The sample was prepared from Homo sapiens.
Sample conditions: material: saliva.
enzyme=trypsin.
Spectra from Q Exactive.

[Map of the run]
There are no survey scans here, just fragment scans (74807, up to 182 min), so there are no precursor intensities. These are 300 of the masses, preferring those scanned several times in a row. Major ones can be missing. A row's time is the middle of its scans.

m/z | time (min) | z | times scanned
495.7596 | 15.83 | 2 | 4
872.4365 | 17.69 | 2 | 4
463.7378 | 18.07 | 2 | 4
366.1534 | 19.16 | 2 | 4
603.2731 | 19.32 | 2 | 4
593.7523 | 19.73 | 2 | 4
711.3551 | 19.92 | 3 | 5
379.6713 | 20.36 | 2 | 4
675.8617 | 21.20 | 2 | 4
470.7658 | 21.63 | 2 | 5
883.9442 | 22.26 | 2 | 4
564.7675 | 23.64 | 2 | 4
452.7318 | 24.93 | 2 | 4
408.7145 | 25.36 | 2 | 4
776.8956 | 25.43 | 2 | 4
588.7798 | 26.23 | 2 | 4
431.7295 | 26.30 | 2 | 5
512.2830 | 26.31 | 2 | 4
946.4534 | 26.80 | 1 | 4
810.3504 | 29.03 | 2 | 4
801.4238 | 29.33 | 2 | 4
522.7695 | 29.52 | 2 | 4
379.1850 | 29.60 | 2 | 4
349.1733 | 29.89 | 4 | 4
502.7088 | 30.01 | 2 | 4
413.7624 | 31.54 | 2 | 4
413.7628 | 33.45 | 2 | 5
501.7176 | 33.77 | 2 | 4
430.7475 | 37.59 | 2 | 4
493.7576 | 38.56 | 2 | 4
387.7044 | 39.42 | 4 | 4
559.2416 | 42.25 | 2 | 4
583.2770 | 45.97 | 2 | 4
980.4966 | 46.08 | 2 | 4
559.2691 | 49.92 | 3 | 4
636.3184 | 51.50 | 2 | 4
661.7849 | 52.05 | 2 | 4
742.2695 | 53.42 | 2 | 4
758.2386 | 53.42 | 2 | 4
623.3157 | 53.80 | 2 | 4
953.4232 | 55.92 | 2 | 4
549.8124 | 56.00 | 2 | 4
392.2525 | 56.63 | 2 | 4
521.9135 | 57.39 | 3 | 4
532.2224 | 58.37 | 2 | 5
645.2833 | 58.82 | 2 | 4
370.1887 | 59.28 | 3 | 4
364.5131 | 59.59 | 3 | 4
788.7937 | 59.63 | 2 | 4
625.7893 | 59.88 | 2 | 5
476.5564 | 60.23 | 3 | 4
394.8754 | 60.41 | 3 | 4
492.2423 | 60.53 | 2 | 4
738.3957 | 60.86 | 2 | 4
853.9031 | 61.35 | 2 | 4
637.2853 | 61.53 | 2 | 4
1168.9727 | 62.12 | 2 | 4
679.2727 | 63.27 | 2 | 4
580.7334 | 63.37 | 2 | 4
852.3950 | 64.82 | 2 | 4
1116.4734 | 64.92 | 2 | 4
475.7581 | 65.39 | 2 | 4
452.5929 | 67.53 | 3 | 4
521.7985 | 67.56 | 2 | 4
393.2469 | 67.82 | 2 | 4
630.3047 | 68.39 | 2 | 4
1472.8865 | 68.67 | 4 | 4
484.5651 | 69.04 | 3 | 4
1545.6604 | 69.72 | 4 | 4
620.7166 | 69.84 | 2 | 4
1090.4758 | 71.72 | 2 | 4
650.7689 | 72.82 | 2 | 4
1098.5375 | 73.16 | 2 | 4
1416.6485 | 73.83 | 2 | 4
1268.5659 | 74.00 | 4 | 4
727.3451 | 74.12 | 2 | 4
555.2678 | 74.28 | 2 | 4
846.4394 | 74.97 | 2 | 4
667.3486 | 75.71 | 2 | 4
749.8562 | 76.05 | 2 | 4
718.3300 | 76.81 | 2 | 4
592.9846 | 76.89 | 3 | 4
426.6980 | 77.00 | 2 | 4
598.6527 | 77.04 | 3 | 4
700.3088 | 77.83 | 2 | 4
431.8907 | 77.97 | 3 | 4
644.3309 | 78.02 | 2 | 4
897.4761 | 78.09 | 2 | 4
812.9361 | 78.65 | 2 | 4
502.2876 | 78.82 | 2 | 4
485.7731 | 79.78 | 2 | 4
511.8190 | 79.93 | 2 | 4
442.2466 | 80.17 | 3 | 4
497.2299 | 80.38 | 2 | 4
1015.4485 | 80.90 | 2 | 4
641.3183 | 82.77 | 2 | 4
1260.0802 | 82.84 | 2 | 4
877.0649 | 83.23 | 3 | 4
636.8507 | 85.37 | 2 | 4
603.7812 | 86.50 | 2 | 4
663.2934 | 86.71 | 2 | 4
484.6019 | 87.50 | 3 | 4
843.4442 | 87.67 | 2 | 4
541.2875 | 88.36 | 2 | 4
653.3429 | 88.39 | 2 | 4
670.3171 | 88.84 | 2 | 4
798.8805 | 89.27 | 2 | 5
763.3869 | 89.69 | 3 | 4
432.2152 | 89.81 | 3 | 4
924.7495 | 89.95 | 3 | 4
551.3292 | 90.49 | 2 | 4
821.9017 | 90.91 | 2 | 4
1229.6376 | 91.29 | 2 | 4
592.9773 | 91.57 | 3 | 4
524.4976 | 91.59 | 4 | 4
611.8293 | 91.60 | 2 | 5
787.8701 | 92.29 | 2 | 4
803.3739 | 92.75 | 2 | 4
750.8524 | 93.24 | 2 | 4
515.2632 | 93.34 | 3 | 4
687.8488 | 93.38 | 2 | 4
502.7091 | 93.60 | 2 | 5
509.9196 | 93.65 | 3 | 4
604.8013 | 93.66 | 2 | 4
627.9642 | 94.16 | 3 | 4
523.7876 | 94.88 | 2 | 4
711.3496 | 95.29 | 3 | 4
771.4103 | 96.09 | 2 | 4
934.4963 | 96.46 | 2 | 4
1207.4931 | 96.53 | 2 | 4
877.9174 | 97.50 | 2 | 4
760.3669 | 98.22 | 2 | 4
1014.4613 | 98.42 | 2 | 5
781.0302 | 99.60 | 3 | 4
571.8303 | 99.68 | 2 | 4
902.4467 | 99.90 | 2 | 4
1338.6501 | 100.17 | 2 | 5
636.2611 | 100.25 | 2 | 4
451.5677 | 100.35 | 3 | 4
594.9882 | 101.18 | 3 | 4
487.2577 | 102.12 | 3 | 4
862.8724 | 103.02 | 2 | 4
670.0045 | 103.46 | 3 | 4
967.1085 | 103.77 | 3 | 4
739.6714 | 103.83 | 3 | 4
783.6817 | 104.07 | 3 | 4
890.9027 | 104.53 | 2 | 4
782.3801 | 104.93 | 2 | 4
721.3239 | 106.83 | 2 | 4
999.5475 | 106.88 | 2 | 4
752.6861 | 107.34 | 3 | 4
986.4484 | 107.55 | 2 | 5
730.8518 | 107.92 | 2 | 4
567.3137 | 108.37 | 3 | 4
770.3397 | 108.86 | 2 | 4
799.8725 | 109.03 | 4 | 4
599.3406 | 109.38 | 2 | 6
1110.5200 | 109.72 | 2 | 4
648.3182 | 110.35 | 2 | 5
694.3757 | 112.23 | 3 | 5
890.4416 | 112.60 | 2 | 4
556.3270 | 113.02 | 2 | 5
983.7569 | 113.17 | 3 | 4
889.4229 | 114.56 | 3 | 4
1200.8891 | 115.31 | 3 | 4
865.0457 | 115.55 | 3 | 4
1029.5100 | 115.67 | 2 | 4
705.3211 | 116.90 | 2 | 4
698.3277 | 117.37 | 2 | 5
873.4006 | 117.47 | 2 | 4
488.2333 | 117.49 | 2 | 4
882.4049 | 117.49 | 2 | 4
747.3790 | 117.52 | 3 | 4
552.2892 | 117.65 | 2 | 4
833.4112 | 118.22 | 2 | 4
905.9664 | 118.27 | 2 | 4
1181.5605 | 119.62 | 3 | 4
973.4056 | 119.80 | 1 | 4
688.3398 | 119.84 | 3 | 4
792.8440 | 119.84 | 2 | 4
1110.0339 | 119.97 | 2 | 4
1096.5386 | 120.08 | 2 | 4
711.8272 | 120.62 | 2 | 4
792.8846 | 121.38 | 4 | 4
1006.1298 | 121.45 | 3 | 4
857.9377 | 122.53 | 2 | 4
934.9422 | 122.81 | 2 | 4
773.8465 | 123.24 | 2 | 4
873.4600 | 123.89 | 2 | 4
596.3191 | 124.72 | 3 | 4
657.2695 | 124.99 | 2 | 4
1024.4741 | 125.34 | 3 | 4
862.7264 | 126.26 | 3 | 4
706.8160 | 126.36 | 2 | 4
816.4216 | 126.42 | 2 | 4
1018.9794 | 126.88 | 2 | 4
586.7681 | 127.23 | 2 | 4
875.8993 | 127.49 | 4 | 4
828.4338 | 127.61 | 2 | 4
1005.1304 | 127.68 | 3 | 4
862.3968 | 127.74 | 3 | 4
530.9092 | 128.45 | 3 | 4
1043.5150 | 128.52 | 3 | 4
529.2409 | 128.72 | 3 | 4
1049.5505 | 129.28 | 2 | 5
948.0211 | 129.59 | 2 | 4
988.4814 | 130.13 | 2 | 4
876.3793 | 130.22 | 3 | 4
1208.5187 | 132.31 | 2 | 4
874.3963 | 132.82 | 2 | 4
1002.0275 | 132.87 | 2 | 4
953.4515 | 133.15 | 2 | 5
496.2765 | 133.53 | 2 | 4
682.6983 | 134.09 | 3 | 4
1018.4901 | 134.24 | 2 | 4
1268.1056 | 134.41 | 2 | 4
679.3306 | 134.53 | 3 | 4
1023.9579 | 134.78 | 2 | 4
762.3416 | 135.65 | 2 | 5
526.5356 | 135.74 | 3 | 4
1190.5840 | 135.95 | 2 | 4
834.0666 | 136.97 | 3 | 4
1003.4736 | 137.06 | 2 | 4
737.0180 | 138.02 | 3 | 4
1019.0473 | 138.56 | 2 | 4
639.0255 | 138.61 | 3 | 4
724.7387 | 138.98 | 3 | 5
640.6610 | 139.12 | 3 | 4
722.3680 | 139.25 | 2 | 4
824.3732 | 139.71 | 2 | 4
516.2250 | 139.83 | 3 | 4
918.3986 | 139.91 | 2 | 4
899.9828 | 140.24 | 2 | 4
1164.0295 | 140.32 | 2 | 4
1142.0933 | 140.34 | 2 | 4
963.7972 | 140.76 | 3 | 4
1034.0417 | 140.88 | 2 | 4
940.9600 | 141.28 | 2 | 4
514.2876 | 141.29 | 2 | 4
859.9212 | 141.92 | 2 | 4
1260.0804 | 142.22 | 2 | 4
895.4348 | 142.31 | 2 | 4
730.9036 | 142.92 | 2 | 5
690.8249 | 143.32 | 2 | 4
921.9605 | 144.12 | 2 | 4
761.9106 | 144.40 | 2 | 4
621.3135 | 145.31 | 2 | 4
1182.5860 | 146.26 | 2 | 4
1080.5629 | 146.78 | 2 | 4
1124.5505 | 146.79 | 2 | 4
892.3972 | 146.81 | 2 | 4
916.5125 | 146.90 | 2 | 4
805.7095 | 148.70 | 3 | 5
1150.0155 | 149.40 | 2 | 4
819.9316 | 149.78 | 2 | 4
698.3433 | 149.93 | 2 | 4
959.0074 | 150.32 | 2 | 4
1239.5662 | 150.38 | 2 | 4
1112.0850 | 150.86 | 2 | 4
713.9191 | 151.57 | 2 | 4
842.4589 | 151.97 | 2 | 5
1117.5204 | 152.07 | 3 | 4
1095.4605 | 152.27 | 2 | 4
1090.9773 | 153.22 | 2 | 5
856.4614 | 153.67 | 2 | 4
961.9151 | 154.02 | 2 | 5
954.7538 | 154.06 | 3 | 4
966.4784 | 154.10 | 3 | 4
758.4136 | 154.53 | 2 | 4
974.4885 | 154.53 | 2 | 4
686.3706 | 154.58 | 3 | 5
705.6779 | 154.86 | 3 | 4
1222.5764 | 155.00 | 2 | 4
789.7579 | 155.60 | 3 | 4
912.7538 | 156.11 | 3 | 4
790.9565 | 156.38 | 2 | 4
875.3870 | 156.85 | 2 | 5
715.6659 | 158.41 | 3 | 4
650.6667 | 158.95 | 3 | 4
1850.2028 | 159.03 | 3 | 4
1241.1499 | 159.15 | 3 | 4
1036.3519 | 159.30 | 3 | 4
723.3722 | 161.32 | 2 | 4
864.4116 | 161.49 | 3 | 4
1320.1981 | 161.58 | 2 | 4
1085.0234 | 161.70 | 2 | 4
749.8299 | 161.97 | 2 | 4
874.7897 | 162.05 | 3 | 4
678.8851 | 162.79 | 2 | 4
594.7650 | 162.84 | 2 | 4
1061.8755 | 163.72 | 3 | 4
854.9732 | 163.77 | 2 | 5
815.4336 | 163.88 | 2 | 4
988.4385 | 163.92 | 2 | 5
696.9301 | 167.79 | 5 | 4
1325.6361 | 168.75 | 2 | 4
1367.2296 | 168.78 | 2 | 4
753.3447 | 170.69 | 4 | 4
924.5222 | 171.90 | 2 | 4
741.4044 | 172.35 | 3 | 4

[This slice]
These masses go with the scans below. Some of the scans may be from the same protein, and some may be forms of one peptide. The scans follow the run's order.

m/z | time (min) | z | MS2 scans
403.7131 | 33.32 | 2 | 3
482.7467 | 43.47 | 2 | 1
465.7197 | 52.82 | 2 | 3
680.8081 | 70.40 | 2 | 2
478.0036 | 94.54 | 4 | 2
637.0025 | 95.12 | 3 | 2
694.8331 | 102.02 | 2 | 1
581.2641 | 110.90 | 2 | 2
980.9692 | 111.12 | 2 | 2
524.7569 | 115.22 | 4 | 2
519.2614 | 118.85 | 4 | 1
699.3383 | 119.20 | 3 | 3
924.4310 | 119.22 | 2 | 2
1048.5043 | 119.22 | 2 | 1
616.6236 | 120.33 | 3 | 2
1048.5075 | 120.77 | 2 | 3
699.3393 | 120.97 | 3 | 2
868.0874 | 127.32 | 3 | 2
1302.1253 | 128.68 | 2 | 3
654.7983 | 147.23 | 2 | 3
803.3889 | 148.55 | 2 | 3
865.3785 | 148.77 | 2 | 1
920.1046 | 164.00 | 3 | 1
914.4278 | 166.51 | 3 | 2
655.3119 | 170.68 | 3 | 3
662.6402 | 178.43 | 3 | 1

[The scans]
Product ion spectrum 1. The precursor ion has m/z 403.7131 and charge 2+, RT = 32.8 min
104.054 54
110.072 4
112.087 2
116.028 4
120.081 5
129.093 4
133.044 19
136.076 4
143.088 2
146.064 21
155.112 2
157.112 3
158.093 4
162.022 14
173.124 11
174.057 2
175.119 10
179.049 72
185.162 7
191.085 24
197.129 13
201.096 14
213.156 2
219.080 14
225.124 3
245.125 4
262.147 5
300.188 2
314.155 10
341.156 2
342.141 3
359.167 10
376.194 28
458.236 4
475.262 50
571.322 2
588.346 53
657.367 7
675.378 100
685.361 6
Peaks accounted for:
175.119 → y1 +R
376.194 → y3 +NS
475.262 → y4 +V
588.346 → y5 +L
675.378 → y6 +S
219.080 → b2 +MS
158.093 → y1-NH3
245.125 → y2-NH3
359.167 → y3-NH3
458.236 → y4-NH3
571.322 → y5-NH3
657.367 → y6-H2O
314.155 → b3-H2O
191.085 → a2
104.054 → imm M
112.087 → imm R-NH3
Proposed peptide: MSLVNSR
Match confidence: 99%

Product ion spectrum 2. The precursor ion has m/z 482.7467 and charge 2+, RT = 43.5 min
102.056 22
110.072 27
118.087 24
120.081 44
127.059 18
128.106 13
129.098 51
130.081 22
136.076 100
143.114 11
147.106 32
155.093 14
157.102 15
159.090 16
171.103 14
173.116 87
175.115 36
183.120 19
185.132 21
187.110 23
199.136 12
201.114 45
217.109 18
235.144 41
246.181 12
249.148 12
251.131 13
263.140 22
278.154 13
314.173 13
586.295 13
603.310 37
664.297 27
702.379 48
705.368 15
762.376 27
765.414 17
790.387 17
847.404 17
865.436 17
Peaks accounted for:
118.087 → y1 +V
586.295 → b5
790.387 → b7 +FG
847.404 → b8 +G
102.056 → imm E
120.081 → imm F
Proposed peptide: AREQTFGGV
Match confidence: 55%
Lower-ranked matches: something unlisted (45%)

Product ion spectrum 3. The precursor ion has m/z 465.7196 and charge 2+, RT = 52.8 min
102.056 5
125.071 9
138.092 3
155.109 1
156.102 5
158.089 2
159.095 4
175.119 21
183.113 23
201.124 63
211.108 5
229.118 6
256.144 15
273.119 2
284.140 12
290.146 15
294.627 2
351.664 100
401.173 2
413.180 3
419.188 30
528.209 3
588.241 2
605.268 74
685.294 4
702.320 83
Peaks accounted for:
175.119 → y1 +R
290.146 → y2 +D
419.188 → y3 +E
605.268 → y4 +W
702.320 → y5 +P
351.664 → y5²⁺
229.118 → b2 +EV
273.119 → y2-NH3
588.241 → y4-NH3
294.627 → y4-NH3²⁺
685.294 → y5-NH3
211.108 → b2-H2O
102.056 → a1
201.124 → a2
256.144 → int(PW-CO)
284.140 → int(PW)
413.180 → int(PWE)
528.209 → int(PWED)
Proposed peptide: EVPWEDR
Match confidence: 99%

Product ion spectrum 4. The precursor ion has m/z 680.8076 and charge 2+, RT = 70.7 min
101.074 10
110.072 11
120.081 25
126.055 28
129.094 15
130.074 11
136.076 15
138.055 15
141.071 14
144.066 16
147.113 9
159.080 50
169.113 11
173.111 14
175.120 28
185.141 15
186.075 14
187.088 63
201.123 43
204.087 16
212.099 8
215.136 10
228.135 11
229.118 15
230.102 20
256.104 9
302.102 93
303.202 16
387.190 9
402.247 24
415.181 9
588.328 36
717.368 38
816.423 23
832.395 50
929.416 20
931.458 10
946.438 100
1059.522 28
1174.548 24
Peaks accounted for:
175.120 → y1 +R
402.247 → y3 +VQ
588.328 → y4 +W
717.368 → y5 +E
832.395 → y6 +D
946.438 → y7 +N
1059.522 → y8 +L
1174.548 → y9 +D
302.102 → b3 +DAD
415.181 → b4 +L
929.416 → y7-NH3
387.190 → a4
201.123 → int(DL-CO)
228.135 → int(LN)
229.118 → int(DL)
Proposed peptide: DADLNDEWVQR
Match confidence: 99%

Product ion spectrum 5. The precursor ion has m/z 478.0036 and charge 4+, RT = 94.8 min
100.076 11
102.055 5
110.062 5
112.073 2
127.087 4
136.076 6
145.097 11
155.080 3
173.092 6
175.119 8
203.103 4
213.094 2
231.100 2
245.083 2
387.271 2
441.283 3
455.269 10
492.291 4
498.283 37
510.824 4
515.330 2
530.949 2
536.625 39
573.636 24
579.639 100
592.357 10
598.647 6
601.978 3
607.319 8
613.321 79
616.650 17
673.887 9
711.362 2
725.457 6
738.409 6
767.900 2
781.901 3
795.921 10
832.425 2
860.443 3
Peaks accounted for:
175.119 → y1 +R
387.271 → y3 +VL
515.330 → y4 +Q
725.457 → y6 +PL
441.283 → y7²⁺ +R
455.269 → y10³⁺ +YYR
498.283 → y11³⁺ +E
536.625 → y12³⁺ +D
579.639 → y13³⁺ +E
613.321 → y14³⁺ +T
173.092 → b2 +AT
510.824 → y8-NH3²⁺
592.357 → y9-NH3²⁺
673.887 → y10-NH3²⁺
738.409 → y11-NH3²⁺
795.921 → y12-NH3²⁺
860.443 → y13-NH3²⁺
155.080 → b2-H2O
145.097 → a2
102.055 → imm E
136.076 → imm Y
Proposed peptide: ATEDEYYRRPLQVLR
Match confidence: 99%

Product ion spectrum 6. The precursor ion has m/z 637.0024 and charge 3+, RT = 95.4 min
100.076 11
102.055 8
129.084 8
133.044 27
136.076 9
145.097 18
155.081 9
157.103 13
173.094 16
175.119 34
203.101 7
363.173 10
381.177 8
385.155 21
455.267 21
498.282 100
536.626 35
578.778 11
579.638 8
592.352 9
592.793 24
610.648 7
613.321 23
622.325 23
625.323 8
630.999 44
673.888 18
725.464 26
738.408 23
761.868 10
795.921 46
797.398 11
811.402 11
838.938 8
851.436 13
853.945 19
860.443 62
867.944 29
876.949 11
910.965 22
The same neutral mass as scan 5, at another charge. Shared peaks include scan 5's b2, y1, y6, y12³⁺, y13³⁺ and y14³⁺.
Peaks accounted for:
175.119 → y1 +R
725.464 → y6
536.626 → y12³⁺
579.638 → y13³⁺ +E
613.321 → y14³⁺ +T
173.094 → b2 +AT
761.868 → b12²⁺
811.402 → b13²⁺ +V
867.944 → b14²⁺ +L
592.352 → y9-NH3²⁺
673.888 → y10-NH3²⁺
738.408 → y11-NH3²⁺
795.921 → y12-NH3²⁺
860.443 → y13-NH3²⁺
910.965 → y14-NH3²⁺
155.081 → b2-H2O
145.097 → a2
630.999 → precursor-H2O³⁺
102.055 → imm E
136.076 → imm Y
Proposed peptide: ATEDEYYRRPLQVLR
Match confidence: 90%

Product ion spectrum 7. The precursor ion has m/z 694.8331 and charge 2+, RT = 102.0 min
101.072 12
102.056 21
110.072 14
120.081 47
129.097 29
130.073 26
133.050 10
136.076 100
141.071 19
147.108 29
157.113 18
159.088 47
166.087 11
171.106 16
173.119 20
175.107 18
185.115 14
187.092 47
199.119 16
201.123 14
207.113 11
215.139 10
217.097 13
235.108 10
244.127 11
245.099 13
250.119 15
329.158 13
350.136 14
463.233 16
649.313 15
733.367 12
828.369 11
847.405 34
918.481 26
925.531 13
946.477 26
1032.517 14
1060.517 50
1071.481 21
Peaks accounted for:
166.087 → y1 +F
733.367 → b6
847.405 → b8 +GG
946.477 → b9 +V
1060.517 → b10 +N
918.481 → a9
101.072 → imm Q
102.056 → imm E
120.081 → imm F
136.076 → imm Y
Proposed peptide: AREQTFGGVNYF
Match confidence: 85%
Lower-ranked matches: something unlisted (15%)

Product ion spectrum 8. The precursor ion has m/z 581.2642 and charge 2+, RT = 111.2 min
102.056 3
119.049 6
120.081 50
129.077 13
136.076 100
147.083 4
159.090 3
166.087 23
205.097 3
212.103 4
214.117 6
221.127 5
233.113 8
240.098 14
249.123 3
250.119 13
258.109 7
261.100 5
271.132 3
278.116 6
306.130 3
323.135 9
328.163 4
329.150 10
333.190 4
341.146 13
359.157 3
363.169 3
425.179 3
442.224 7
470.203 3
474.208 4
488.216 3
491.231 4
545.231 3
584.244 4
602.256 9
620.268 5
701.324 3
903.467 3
Peaks accounted for:
166.087 → y1 +F
329.150 → y2 +Y
258.109 → b2 +EQ
359.157 → b3 +T
620.268 → b6 +FGG
425.179 → y3-H2O
240.098 → b2-H2O
341.146 → b3-H2O
488.216 → b4-H2O
545.231 → b5-H2O
602.256 → b6-H2O
701.324 → b7-H2O
102.056 → a1
205.097 → int(FG)
214.117 → int(VN)
221.127 → int(TF-CO)
249.123 → int(TF)
250.119 → int(NY-CO)
278.116 → int(NY)
328.163 → int(GGVN)
363.169 → int(TFGG)
120.081 → imm F
136.076 → imm Y
Proposed peptide: EQTFGGVNYF
Match confidence: 99%

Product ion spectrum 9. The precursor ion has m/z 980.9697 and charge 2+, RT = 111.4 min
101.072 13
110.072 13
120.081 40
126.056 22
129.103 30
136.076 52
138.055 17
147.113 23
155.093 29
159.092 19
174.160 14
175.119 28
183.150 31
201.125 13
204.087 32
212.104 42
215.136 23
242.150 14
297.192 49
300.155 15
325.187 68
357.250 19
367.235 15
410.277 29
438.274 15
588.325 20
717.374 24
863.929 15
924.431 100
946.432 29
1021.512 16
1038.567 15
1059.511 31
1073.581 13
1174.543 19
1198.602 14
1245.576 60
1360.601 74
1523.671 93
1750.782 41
Against scan 4, this peptide measures about 600.32 Da heavier. Shared peaks include that scan's y1, y4, y5, y7, y8 and y9.
Peaks accounted for:
175.119 → y1 +R
588.325 → y4 +WVQ
717.374 → y5 +E
946.432 → y7 +ND
1059.511 → y8 +L
1174.543 → y9 +D
1245.576 → y10 +A
1360.601 → y11 +D
1523.671 → y12 +Y
1750.782 → y15 +GGI
924.431 → y16²⁺ +P
325.187 → b4
438.274 → b5 +I
183.150 → a2
297.192 → a4
410.277 → a5
212.104 → int(PGG)
300.155 → int(ADL)
101.072 → imm Q
136.076 → imm Y
159.092 → imm W
Proposed peptide: IPGGIYDADLNDEWVQR
Match confidence: 99%

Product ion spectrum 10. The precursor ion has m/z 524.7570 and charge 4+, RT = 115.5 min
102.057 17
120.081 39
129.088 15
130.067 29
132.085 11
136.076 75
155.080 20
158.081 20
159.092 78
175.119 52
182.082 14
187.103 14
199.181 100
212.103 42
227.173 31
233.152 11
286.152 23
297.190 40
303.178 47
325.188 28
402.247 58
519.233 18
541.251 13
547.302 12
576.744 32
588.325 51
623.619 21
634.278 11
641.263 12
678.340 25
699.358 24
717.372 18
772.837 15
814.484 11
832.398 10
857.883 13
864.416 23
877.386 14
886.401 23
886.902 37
Relative to scan 9, the neutral mass is about 135.07 Da heavier. The peaks in common include that scan's y1, y4 and y5.
Peaks accounted for:
175.119 → y1 +R
303.178 → y2 +Q
402.247 → y3 +V
588.325 → y4 +W
717.372 → y5 +E
541.251 → y8²⁺ +LND(na)
634.278 → y10²⁺ +AD
886.902 → y15²⁺
227.173 → b2 +II
286.152 → y2-NH3
699.358 → y5-H2O
199.181 → a2
155.080 → int(PG)
212.103 → int(PGG)
325.188 → int(IPGG)
136.076 → imm Y
159.092 → imm W
Proposed peptide: IIPGGIYDADLNDEWVQR + a sodium ion in place of a proton (+21.982 Da) (site open)
Match confidence: 90%

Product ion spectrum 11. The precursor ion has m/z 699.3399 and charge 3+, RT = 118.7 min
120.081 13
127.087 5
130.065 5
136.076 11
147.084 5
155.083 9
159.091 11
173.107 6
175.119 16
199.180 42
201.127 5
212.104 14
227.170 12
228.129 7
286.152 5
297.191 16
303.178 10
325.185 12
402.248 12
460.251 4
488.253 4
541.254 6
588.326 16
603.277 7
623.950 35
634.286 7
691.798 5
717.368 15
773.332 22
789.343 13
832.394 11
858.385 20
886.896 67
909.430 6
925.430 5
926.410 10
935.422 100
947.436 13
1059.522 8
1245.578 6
The same neutral mass as scan 10, at another charge, but 3 min later. A modification may sit on another residue here, which would move the fragments between the two sites. The peaks in common include that scan's y1, y2, y3, y4, y5, y10²⁺ and y15²⁺.
Peaks accounted for:
175.119 → y1 +R
303.178 → y2 +Q
402.248 → y3 +V
588.326 → y4 +W
717.368 → y5 +E
832.394 → y6 +D
1059.522 → y8 +LN
634.286 → y10²⁺ +AD(na)
691.798 → y11²⁺ +D
773.332 → y12²⁺ +Y
858.385 → y14²⁺ +GI
886.896 → y15²⁺ +G
935.422 → y16²⁺ +P
623.950 → y16³⁺
286.152 → y2-NH3
926.410 → y16-H2O²⁺
199.180 → a2
127.087 → int(PG-CO)
155.083 → int(PG)
212.104 → int(PGG)
325.185 → int(IPGG)
488.253 → int(PGGIY)
603.277 → int(PGGIYD)
136.076 → imm Y
159.091 → imm W
Proposed peptide: IIPGGIYDADLNDEWVQR with a sodium ion in place of a proton (+21.982 Da); the site is not settled
Match confidence: 90%

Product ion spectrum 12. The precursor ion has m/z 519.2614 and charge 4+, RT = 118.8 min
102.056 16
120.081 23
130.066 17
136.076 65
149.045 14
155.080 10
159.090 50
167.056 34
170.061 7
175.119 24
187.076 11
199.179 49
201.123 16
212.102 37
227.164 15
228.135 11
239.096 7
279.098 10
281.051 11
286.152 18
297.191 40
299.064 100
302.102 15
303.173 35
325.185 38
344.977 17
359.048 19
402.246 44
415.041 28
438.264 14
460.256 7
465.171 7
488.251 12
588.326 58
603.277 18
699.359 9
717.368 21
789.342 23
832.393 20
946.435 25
Compared with scan 11, this peptide measures about 21.98 Da lighter. Shared peaks include that scan's y1, y2, y3, y4, y5 and y6.
Peaks accounted for:
175.119 → y1 +R
303.173 → y2 +Q
402.246 → y3 +V
588.326 → y4 +W
717.368 → y5 +E
832.393 → y6 +D
946.435 → y7 +N
438.264 → b5
286.152 → y2-NH3
699.359 → y5-H2O
199.179 → a2
155.080 → int(PG)
212.102 → int(PGG)
228.135 → int(LN)
279.098 → int(YD)
325.185 → int(IPGG)
488.251 → int(PGGIY)
603.277 → int(PGGIYD)
102.056 → imm E
136.076 → imm Y
159.090 → imm W
Proposed peptide: IIPGGIYDADLNDEWVQR
Match confidence: 90%

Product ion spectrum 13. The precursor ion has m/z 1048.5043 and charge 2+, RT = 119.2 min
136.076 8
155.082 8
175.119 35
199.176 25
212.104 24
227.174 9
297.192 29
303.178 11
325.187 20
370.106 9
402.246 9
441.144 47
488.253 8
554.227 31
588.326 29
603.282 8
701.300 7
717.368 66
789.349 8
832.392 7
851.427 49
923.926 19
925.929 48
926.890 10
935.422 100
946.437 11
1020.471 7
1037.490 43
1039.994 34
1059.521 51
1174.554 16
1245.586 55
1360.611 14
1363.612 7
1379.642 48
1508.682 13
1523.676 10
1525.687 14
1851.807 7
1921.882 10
Peaks accounted for: none made
Proposed peptide: no peptide assigned

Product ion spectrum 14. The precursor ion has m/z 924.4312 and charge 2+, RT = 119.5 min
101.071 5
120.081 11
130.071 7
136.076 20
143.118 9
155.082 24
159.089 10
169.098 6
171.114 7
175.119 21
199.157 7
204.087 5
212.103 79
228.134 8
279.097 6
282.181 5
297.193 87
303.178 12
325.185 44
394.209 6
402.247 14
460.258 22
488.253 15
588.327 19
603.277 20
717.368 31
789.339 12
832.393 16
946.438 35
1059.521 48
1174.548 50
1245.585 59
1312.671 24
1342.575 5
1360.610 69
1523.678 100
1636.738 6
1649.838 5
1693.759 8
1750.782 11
Relative to scan 9, this peptide measures about 113.08 Da lighter. Recurring here: scan 9's y5, y7, y8, y9, y10, y11, y12 and y15. Moved by the same mass: that scan's b4 to 212.103 (b3 here).
Peaks accounted for:
175.119 → y1 +R
303.178 → y2 +Q
402.247 → y3 +V
588.327 → y4 +W
717.368 → y5 +E
832.393 → y6 +D
946.438 → y7 +N
1059.521 → y8 +L
1174.548 → y9 +D
1245.585 → y10 +A
1360.610 → y11 +D
1523.678 → y12 +Y
1636.738 → y13 +I
1693.759 → y14 +G
1750.782 → y15 +G
155.082 → b2 +PG
212.103 → b3 +G
325.185 → b4 +I
488.253 → b5 +Y
603.277 → b6 +D
789.339 → b8 +AD
297.193 → a4
460.258 → a5
143.118 → int(GI-CO)
171.114 → int(GI)
228.134 → int(LN)
279.097 → int(YD)
101.071 → imm Q
136.076 → imm Y
159.089 → imm W
Proposed peptide: PGGIYDADLNDEWVQR
Match confidence: 99%

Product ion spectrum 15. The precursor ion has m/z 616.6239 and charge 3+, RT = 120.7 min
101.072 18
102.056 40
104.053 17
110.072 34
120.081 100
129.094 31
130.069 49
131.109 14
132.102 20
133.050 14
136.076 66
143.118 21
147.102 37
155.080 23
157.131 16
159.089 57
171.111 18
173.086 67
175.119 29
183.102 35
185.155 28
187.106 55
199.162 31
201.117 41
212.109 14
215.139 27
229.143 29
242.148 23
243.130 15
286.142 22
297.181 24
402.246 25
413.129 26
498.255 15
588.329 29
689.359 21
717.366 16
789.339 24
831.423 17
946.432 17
Same neutral mass as scan 14, at another charge. Recurring here: scan 14's b2, b8, y1, y3, y4, y5 and y7.
Peaks accounted for:
175.119 → y1 +R
402.246 → y3 +VQ
588.329 → y4 +W
717.366 → y5 +E
946.432 → y7 +ND
155.080 → b2 +PG
789.339 → b8
101.072 → imm Q
102.056 → imm E
136.076 → imm Y
159.089 → imm W
Proposed peptide: PGGIYDADLNDEWVQR
Match confidence: 90%

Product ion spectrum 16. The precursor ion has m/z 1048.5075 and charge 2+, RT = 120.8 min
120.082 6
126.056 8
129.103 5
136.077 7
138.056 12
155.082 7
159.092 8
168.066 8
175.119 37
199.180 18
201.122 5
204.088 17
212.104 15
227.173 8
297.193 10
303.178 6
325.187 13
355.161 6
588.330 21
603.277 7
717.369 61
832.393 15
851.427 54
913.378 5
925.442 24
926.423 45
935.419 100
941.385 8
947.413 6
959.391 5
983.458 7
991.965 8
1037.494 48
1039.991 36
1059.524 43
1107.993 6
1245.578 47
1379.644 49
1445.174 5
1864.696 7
The same neutral mass as scan 10, at another charge, but 5 min later. A modification may sit on another residue here, which would move the fragments between the two sites. Shared peaks include scan 10's b2, y1, y2, y4 and y5.
Peaks accounted for:
175.119 → y1 +R
303.178 → y2 +Q
588.330 → y4 +WV
717.369 → y5 +E
832.393 → y6 +D
1059.524 → y8 +LN
1245.578 → y10 +AD
935.419 → y16²⁺
991.965 → y17²⁺ +I
227.173 → b2 +II
851.427 → b8
1037.494 → b10 +AD
1379.644 → b13 +LND
926.423 → y16-H2O²⁺
983.458 → y17-NH3²⁺
199.180 → a2
1039.991 → precursor-NH3²⁺
155.082 → int(PG)
212.104 → int(PGG)
325.187 → int(IPGG)
136.077 → imm Y
159.092 → imm W
Proposed peptide: IIPGGIYDADLNDEWVQR with a sodium ion in place of a proton (+21.982 Da); the site is not settled
Match confidence: 90%

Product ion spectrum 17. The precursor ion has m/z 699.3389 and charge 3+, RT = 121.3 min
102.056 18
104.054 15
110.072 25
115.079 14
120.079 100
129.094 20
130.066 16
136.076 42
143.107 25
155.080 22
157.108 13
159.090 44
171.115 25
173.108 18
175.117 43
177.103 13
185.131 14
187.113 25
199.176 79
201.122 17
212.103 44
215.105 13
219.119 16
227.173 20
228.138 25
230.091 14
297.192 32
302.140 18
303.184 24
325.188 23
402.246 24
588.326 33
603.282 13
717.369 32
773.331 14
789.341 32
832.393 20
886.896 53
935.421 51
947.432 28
Peaks accounted for:
175.117 → y1 +R
402.246 → y3 +VQ
588.326 → y4 +W
717.369 → y5 +E
832.393 → y6 +D
773.331 → y12²⁺
886.896 → y15²⁺ +GGI
935.421 → y16²⁺ +P
227.173 → b2 +II
157.108 → y1-H2O
212.103 → int(PGG)
325.188 → int(IPGG)
102.056 → imm E
136.076 → imm Y
159.090 → imm W
Proposed peptide: IIPGGIYDADLNDEWVQR and a sodium ion in place of a proton (+21.982 Da), position not fixed by the fragments
Match confidence: 40%
Lower-ranked matches: something unlisted (60%)

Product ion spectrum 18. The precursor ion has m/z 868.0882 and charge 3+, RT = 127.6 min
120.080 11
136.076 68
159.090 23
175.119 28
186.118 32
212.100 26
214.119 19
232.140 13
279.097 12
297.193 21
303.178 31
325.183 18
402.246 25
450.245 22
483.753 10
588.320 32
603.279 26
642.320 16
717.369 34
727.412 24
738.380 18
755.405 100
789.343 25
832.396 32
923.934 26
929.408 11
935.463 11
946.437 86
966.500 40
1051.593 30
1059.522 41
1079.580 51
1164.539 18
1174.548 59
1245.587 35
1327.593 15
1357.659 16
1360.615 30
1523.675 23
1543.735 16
Relative to scan 12, this peptide measures about 528.23 Da heavier. Shared peaks include that scan's y1, y2, y3, y4, y5, y6 and y7. Shifted by that mass: that scan's b5 to 966.500 (b9 here).
Peaks accounted for:
175.119 → y1 +R
303.178 → y2 +Q
402.246 → y3 +V
588.320 → y4 +W
717.369 → y5 +E
832.396 → y6 +D
946.437 → y7 +N
1059.522 → y8 +L
1174.548 → y9 +D
1245.587 → y10 +A
1360.615 → y11 +D
1523.675 → y12 +Y
642.320 → b5
755.405 → b6 +I
966.500 → b9 +PGG
483.753 → b9²⁺
1079.580 → b10 +I
1543.735 → b14
929.408 → y7-NH3
738.380 → b6-NH3
727.412 → a6
1051.593 → a10
279.097 → int(YD)
603.279 → int(PGGIYD)
136.076 → imm Y
159.090 → imm W
Proposed peptide: EENRIIPGGIYDADLNDEWVQR
Match confidence: 99%

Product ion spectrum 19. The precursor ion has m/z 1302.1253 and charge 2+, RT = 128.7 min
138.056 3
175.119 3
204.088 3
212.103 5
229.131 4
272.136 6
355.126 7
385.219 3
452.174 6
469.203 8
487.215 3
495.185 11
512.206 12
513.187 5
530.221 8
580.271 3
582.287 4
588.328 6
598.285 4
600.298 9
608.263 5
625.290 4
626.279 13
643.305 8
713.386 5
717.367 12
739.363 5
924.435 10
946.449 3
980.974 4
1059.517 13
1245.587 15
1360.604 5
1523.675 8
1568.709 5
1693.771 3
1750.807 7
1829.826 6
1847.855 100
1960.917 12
Against scan 18, the neutral mass is about 0.99 Da heavier. The peaks in common include that scan's y1, y4, y5, y8, y10, y11 and y12. Shifted by that mass: that scan's b5 to 643.305.
Peaks accounted for:
175.119 → y1 +R
588.328 → y4 +WVQ
717.367 → y5 +E
1059.517 → y8 +LND
1245.587 → y10 +AD
1360.604 → y11 +D
1523.675 → y12 +Y
1693.771 → y14 +GI
1750.807 → y15 +G
1847.855 → y16 +P
924.435 → y16²⁺
980.974 → y17²⁺ +I
530.221 → b4
643.305 → b5 +I
385.219 → y3-NH3
512.206 → b4-H2O
625.290 → b5-H2O
626.279 → b5-NH3
739.363 → b6-NH3
212.103 → int(PGG)
272.136 → int(N(deam)R)
Proposed peptide: EEN(deam)RIIPGGIYDADLNDEWVQR
Match confidence: 90%

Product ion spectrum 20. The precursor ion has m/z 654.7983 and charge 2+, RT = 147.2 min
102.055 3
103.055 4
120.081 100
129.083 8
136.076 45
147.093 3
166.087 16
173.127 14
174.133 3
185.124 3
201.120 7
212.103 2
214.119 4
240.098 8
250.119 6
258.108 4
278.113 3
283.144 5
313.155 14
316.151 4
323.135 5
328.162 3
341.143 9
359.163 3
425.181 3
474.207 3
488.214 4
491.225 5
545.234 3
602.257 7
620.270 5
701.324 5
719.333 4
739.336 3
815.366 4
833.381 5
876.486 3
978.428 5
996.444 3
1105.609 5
Against scan 8, the neutral mass is about 147.07 Da heavier. The peaks in common include that scan's b2, b6 and y1.
Peaks accounted for:
166.087 → y1 +F
313.155 → y2 +F
258.108 → b2 +EQ
620.270 → b6
719.333 → b7 +V
833.381 → b8 +N
996.444 → b9 +Y
240.098 → b2-H2O
341.143 → b3-H2O
488.214 → b4-H2O
545.234 → b5-H2O
602.257 → b6-H2O
701.324 → b7-H2O
815.366 → b8-H2O
978.428 → b9-H2O
102.055 → a1
214.119 → int(VN)
250.119 → int(NY-CO)
278.113 → int(NY)
328.162 → int(GGVN)
425.181 → int(NYF)
120.081 → imm F
136.076 → imm Y
Proposed peptide: EQTFGGVNYFF
Match confidence: 99%

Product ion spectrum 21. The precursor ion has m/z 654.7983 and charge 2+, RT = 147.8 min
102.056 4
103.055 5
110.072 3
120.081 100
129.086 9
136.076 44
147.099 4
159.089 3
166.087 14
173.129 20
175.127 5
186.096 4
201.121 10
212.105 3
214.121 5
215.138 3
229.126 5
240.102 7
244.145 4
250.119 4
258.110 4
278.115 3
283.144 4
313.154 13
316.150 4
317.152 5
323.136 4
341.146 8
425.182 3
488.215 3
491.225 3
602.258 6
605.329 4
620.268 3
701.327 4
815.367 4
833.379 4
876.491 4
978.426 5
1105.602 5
Same precursor as scan 20. Shared peaks include scan 20's b2, b6, b8, y1 and y2.
Peaks accounted for:
166.087 → y1 +F
313.154 → y2 +F
258.110 → b2 +EQ
620.268 → b6
833.379 → b8 +VN
240.102 → b2-H2O
341.146 → b3-H2O
488.215 → b4-H2O
602.258 → b6-H2O
701.327 → b7-H2O
815.367 → b8-H2O
978.426 → b9-H2O
102.056 → a1
214.121 → int(VN)
250.119 → int(NY-CO)
278.115 → int(NY)
425.182 → int(NYF)
120.081 → imm F
136.076 → imm Y
Proposed peptide: EQTFGGVNYFF
Match confidence: 99%

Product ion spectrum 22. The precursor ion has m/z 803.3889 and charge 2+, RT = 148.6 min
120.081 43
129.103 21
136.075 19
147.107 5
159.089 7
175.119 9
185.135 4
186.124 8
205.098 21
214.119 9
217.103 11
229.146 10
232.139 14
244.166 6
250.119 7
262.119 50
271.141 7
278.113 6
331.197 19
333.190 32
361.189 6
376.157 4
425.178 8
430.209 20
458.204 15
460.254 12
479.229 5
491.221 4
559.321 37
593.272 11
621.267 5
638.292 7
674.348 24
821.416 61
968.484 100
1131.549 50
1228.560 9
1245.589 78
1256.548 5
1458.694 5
Peaks accounted for:
175.119 → y1 +R
232.139 → y2 +G
460.254 → y4 +EV
559.321 → y5 +V
674.348 → y6 +D
821.416 → y7 +F
968.484 → y8 +F
1131.549 → y9 +Y
1245.589 → y10 +N
1458.694 → y13 +GGV
205.098 → b2 +FG
262.119 → b3 +G
361.189 → b4 +V
638.292 → b6 +NY
1228.560 → y10-NH3
458.204 → b5-NH3
621.267 → b6-NH3
333.190 → a4
186.124 → int(VN-CO)
214.119 → int(VN)
250.119 → int(NY-CO)
271.141 → int(GVN)
278.113 → int(NY)
120.081 → imm F
136.075 → imm Y
Proposed peptide: FGGVNYFFDVEVGR
Match confidence: 99%

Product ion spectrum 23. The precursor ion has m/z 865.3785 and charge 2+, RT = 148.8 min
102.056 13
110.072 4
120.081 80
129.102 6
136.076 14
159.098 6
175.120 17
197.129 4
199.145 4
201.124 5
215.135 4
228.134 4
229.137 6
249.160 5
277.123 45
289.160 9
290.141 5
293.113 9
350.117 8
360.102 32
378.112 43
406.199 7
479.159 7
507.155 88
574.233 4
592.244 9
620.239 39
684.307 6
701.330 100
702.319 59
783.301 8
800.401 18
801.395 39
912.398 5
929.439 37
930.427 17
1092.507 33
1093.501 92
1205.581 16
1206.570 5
Compared with scan 3, the neutral mass is about 799.32 Da heavier. Recurring here: that scan's y1, y2 and y5.
Peaks accounted for:
175.120 → y1 +R
290.141 → y2 +D
702.319 → y5 +PWE
801.395 → y6 +V
930.427 → y7 +E
1093.501 → y8 +Y
1206.570 → y9 +I
684.307 → y5-H2O
406.199 → int(EIY)
102.056 → imm E
120.081 → imm F
136.076 → imm Y
Proposed peptide: C(cam)SFEIYEVPWEDR
Match confidence: 99%

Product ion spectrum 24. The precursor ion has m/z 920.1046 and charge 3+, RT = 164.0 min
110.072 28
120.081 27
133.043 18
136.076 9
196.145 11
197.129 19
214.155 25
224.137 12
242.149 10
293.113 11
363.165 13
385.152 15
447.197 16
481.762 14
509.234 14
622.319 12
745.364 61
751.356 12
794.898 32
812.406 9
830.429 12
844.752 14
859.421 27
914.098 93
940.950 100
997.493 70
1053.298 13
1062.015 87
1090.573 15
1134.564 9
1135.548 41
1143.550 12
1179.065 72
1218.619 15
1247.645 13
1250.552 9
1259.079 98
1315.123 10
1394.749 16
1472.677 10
Peaks accounted for:
481.762 → y8²⁺
745.364 → y12²⁺
794.898 → y13²⁺ +V
859.421 → y14²⁺ +E
940.950 → y15²⁺ +Y
997.493 → y16²⁺ +I
1062.015 → y17²⁺ +E
1135.548 → y18²⁺ +F
1179.065 → y19²⁺ +S
1259.079 → y20²⁺ +C(cam)
242.149 → b2 +QL
224.137 → b2-H2O
385.152 → b3-NH3
214.155 → a2
914.098 → precursor-H2O³⁺
197.129 → int(VP)
293.113 → int(YE)
120.081 → imm F
133.043 → imm C(cam)
136.076 → imm Y
Proposed peptide: QLC(cam)SFEIYEVPWEDRMSLVNSR
Match confidence: 90%

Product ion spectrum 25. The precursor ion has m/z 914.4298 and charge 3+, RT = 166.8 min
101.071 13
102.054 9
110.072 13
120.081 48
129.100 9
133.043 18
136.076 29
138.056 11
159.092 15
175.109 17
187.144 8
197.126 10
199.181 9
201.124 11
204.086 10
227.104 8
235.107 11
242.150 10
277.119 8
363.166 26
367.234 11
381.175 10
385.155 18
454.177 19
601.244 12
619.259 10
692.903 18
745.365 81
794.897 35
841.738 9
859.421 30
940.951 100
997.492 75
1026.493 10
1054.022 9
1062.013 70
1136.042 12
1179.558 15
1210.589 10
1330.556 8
Against scan 24, this peptide measures about 17.02 Da lighter. Recurring here: scan 24's y12²⁺, y13²⁺, y14²⁺, y15²⁺, y16²⁺ and y17²⁺.
Peaks accounted for:
745.365 → y12²⁺
794.897 → y13²⁺ +V
859.421 → y14²⁺ +E
940.951 → y15²⁺ +Y
997.492 → y16²⁺ +I
1062.013 → y17²⁺ +E
385.155 → b3 +(pyro)-QLC(cam)
619.259 → b5 +SF
454.177 → b4-H2O
601.244 → b5-H2O
197.126 → a2
201.124 → int(SL)
235.107 → int(SF)
277.119 → int(FE)
101.071 → imm Q
102.054 → imm E
120.081 → imm F
133.043 → imm C(cam)
136.076 → imm Y
159.092 → imm W
Proposed peptide: (pyro)-QLC(cam)SFEIYEVPWEDRMSLVNSR
Match confidence: 90%

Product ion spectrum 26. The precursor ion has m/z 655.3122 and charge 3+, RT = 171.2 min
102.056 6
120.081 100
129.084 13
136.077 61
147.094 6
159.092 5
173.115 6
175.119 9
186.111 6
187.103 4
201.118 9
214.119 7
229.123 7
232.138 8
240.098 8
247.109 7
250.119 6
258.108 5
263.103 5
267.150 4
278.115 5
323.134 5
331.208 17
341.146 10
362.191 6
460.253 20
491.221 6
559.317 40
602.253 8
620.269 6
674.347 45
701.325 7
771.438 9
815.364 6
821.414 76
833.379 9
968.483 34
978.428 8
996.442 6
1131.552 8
Compared with scan 22, this peptide measures about 358.15 Da heavier. Shared peaks include that scan's y1, y2, y4, y5, y6, y7, y8 and y9. Moved by the same mass: scan 22's b3 to 620.269 (b6 here), b6 to 996.442 (b9 here).
Peaks accounted for:
175.119 → y1 +R
232.138 → y2 +G
331.208 → y3 +V
460.253 → y4 +E
559.317 → y5 +V
674.347 → y6 +D
821.414 → y7 +F
968.483 → y8 +F
1131.552 → y9 +Y
258.108 → b2 +EQ
620.269 → b6
833.379 → b8 +VN
996.442 → b9 +Y
240.098 → b2-H2O
341.146 → b3-H2O
602.253 → b6-H2O
701.325 → b7-H2O
815.364 → b8-H2O
978.428 → b9-H2O
102.056 → a1
214.119 → int(VN)
250.119 → int(NY-CO)
263.103 → int(FD)
278.115 → int(NY)
120.081 → imm F
136.077 → imm Y
Proposed peptide: EQTFGGVNYFFDVEVGR
Match confidence: 99%

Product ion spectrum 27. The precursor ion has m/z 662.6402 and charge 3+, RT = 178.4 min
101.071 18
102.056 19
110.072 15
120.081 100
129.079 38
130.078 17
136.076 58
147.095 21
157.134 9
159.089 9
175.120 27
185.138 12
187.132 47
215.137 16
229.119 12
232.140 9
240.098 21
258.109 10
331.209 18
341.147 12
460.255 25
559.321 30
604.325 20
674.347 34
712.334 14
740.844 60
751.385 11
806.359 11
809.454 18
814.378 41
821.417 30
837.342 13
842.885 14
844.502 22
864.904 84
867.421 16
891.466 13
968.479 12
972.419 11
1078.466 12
Peaks accounted for: none made
Proposed peptide: no confident match

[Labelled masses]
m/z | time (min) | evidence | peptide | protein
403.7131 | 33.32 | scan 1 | MSLVNSR | CST4 (or a close relative)
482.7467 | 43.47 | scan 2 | AREQTFGGV (uncertain) | CST4, if the peptide is right
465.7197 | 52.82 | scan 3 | EVPWEDR | CST4 (or a close relative)
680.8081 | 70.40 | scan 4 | DADLNDEWVQR | CST4
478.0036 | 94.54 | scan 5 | ATEDEYYRRPLQVLR | CST4
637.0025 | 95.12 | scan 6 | ATEDEYYRRPLQVLR | CST4
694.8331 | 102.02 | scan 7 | AREQTFGGVNYF | CST4
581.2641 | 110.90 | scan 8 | EQTFGGVNYF | CST4
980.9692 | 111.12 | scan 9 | IPGGIYDADLNDEWVQR | CST4
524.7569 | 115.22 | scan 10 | IIPGGIYDADLNDEWVQR, carrying a sodium ion in place of a proton (+21.982 Da) at an undetermined site | CST4
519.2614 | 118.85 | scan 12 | IIPGGIYDADLNDEWVQR | CST4
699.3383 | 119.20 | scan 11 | IIPGGIYDADLNDEWVQR with a sodium ion in place of a proton (+21.982 Da) (unlocalised) | CST4
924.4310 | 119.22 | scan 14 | PGGIYDADLNDEWVQR | CST4
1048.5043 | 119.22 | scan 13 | unassigned | -
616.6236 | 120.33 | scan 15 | PGGIYDADLNDEWVQR | CST4
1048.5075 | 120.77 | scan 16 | IIPGGIYDADLNDEWVQR, carrying a sodium ion in place of a proton (+21.982 Da) at an undetermined site | CST4
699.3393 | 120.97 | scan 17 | IIPGGIYDADLNDEWVQR with a sodium ion in place of a proton (+21.982 Da) (unlocalised) (only a guess) | CST4, if the peptide is right
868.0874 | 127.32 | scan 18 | EENRIIPGGIYDADLNDEWVQR | CST4
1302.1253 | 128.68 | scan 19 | EEN(deam)RIIPGGIYDADLNDEWVQR | CST4
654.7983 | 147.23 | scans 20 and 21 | EQTFGGVNYFF | CST4
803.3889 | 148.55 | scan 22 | FGGVNYFFDVEVGR | CST4
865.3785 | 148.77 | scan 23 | C(cam)SFEIYEVPWEDR | CST4
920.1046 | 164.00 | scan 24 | QLC(cam)SFEIYEVPWEDRMSLVNSR | CST4
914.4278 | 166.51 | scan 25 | (pyro)-QLC(cam)SFEIYEVPWEDRMSLVNSR | CST4
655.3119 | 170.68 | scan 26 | EQTFGGVNYFFDVEVGR | CST4
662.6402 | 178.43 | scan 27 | unassigned | -

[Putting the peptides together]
- Scans 1, 3, 4, 5, 6, 7, 8, 9, 10, 11, 12, 14, 15, 16, 18, 19, 20, 21, 22, 23, 24, 25 and 26: 15 peptides of Cystatin-S (CST4, P01036). These scans cover residues 25-46, 58-91 and 116-137 of its 141 residues. 2 of the peptides could also come from a close relative. Scans 2 and 17 may belong here too.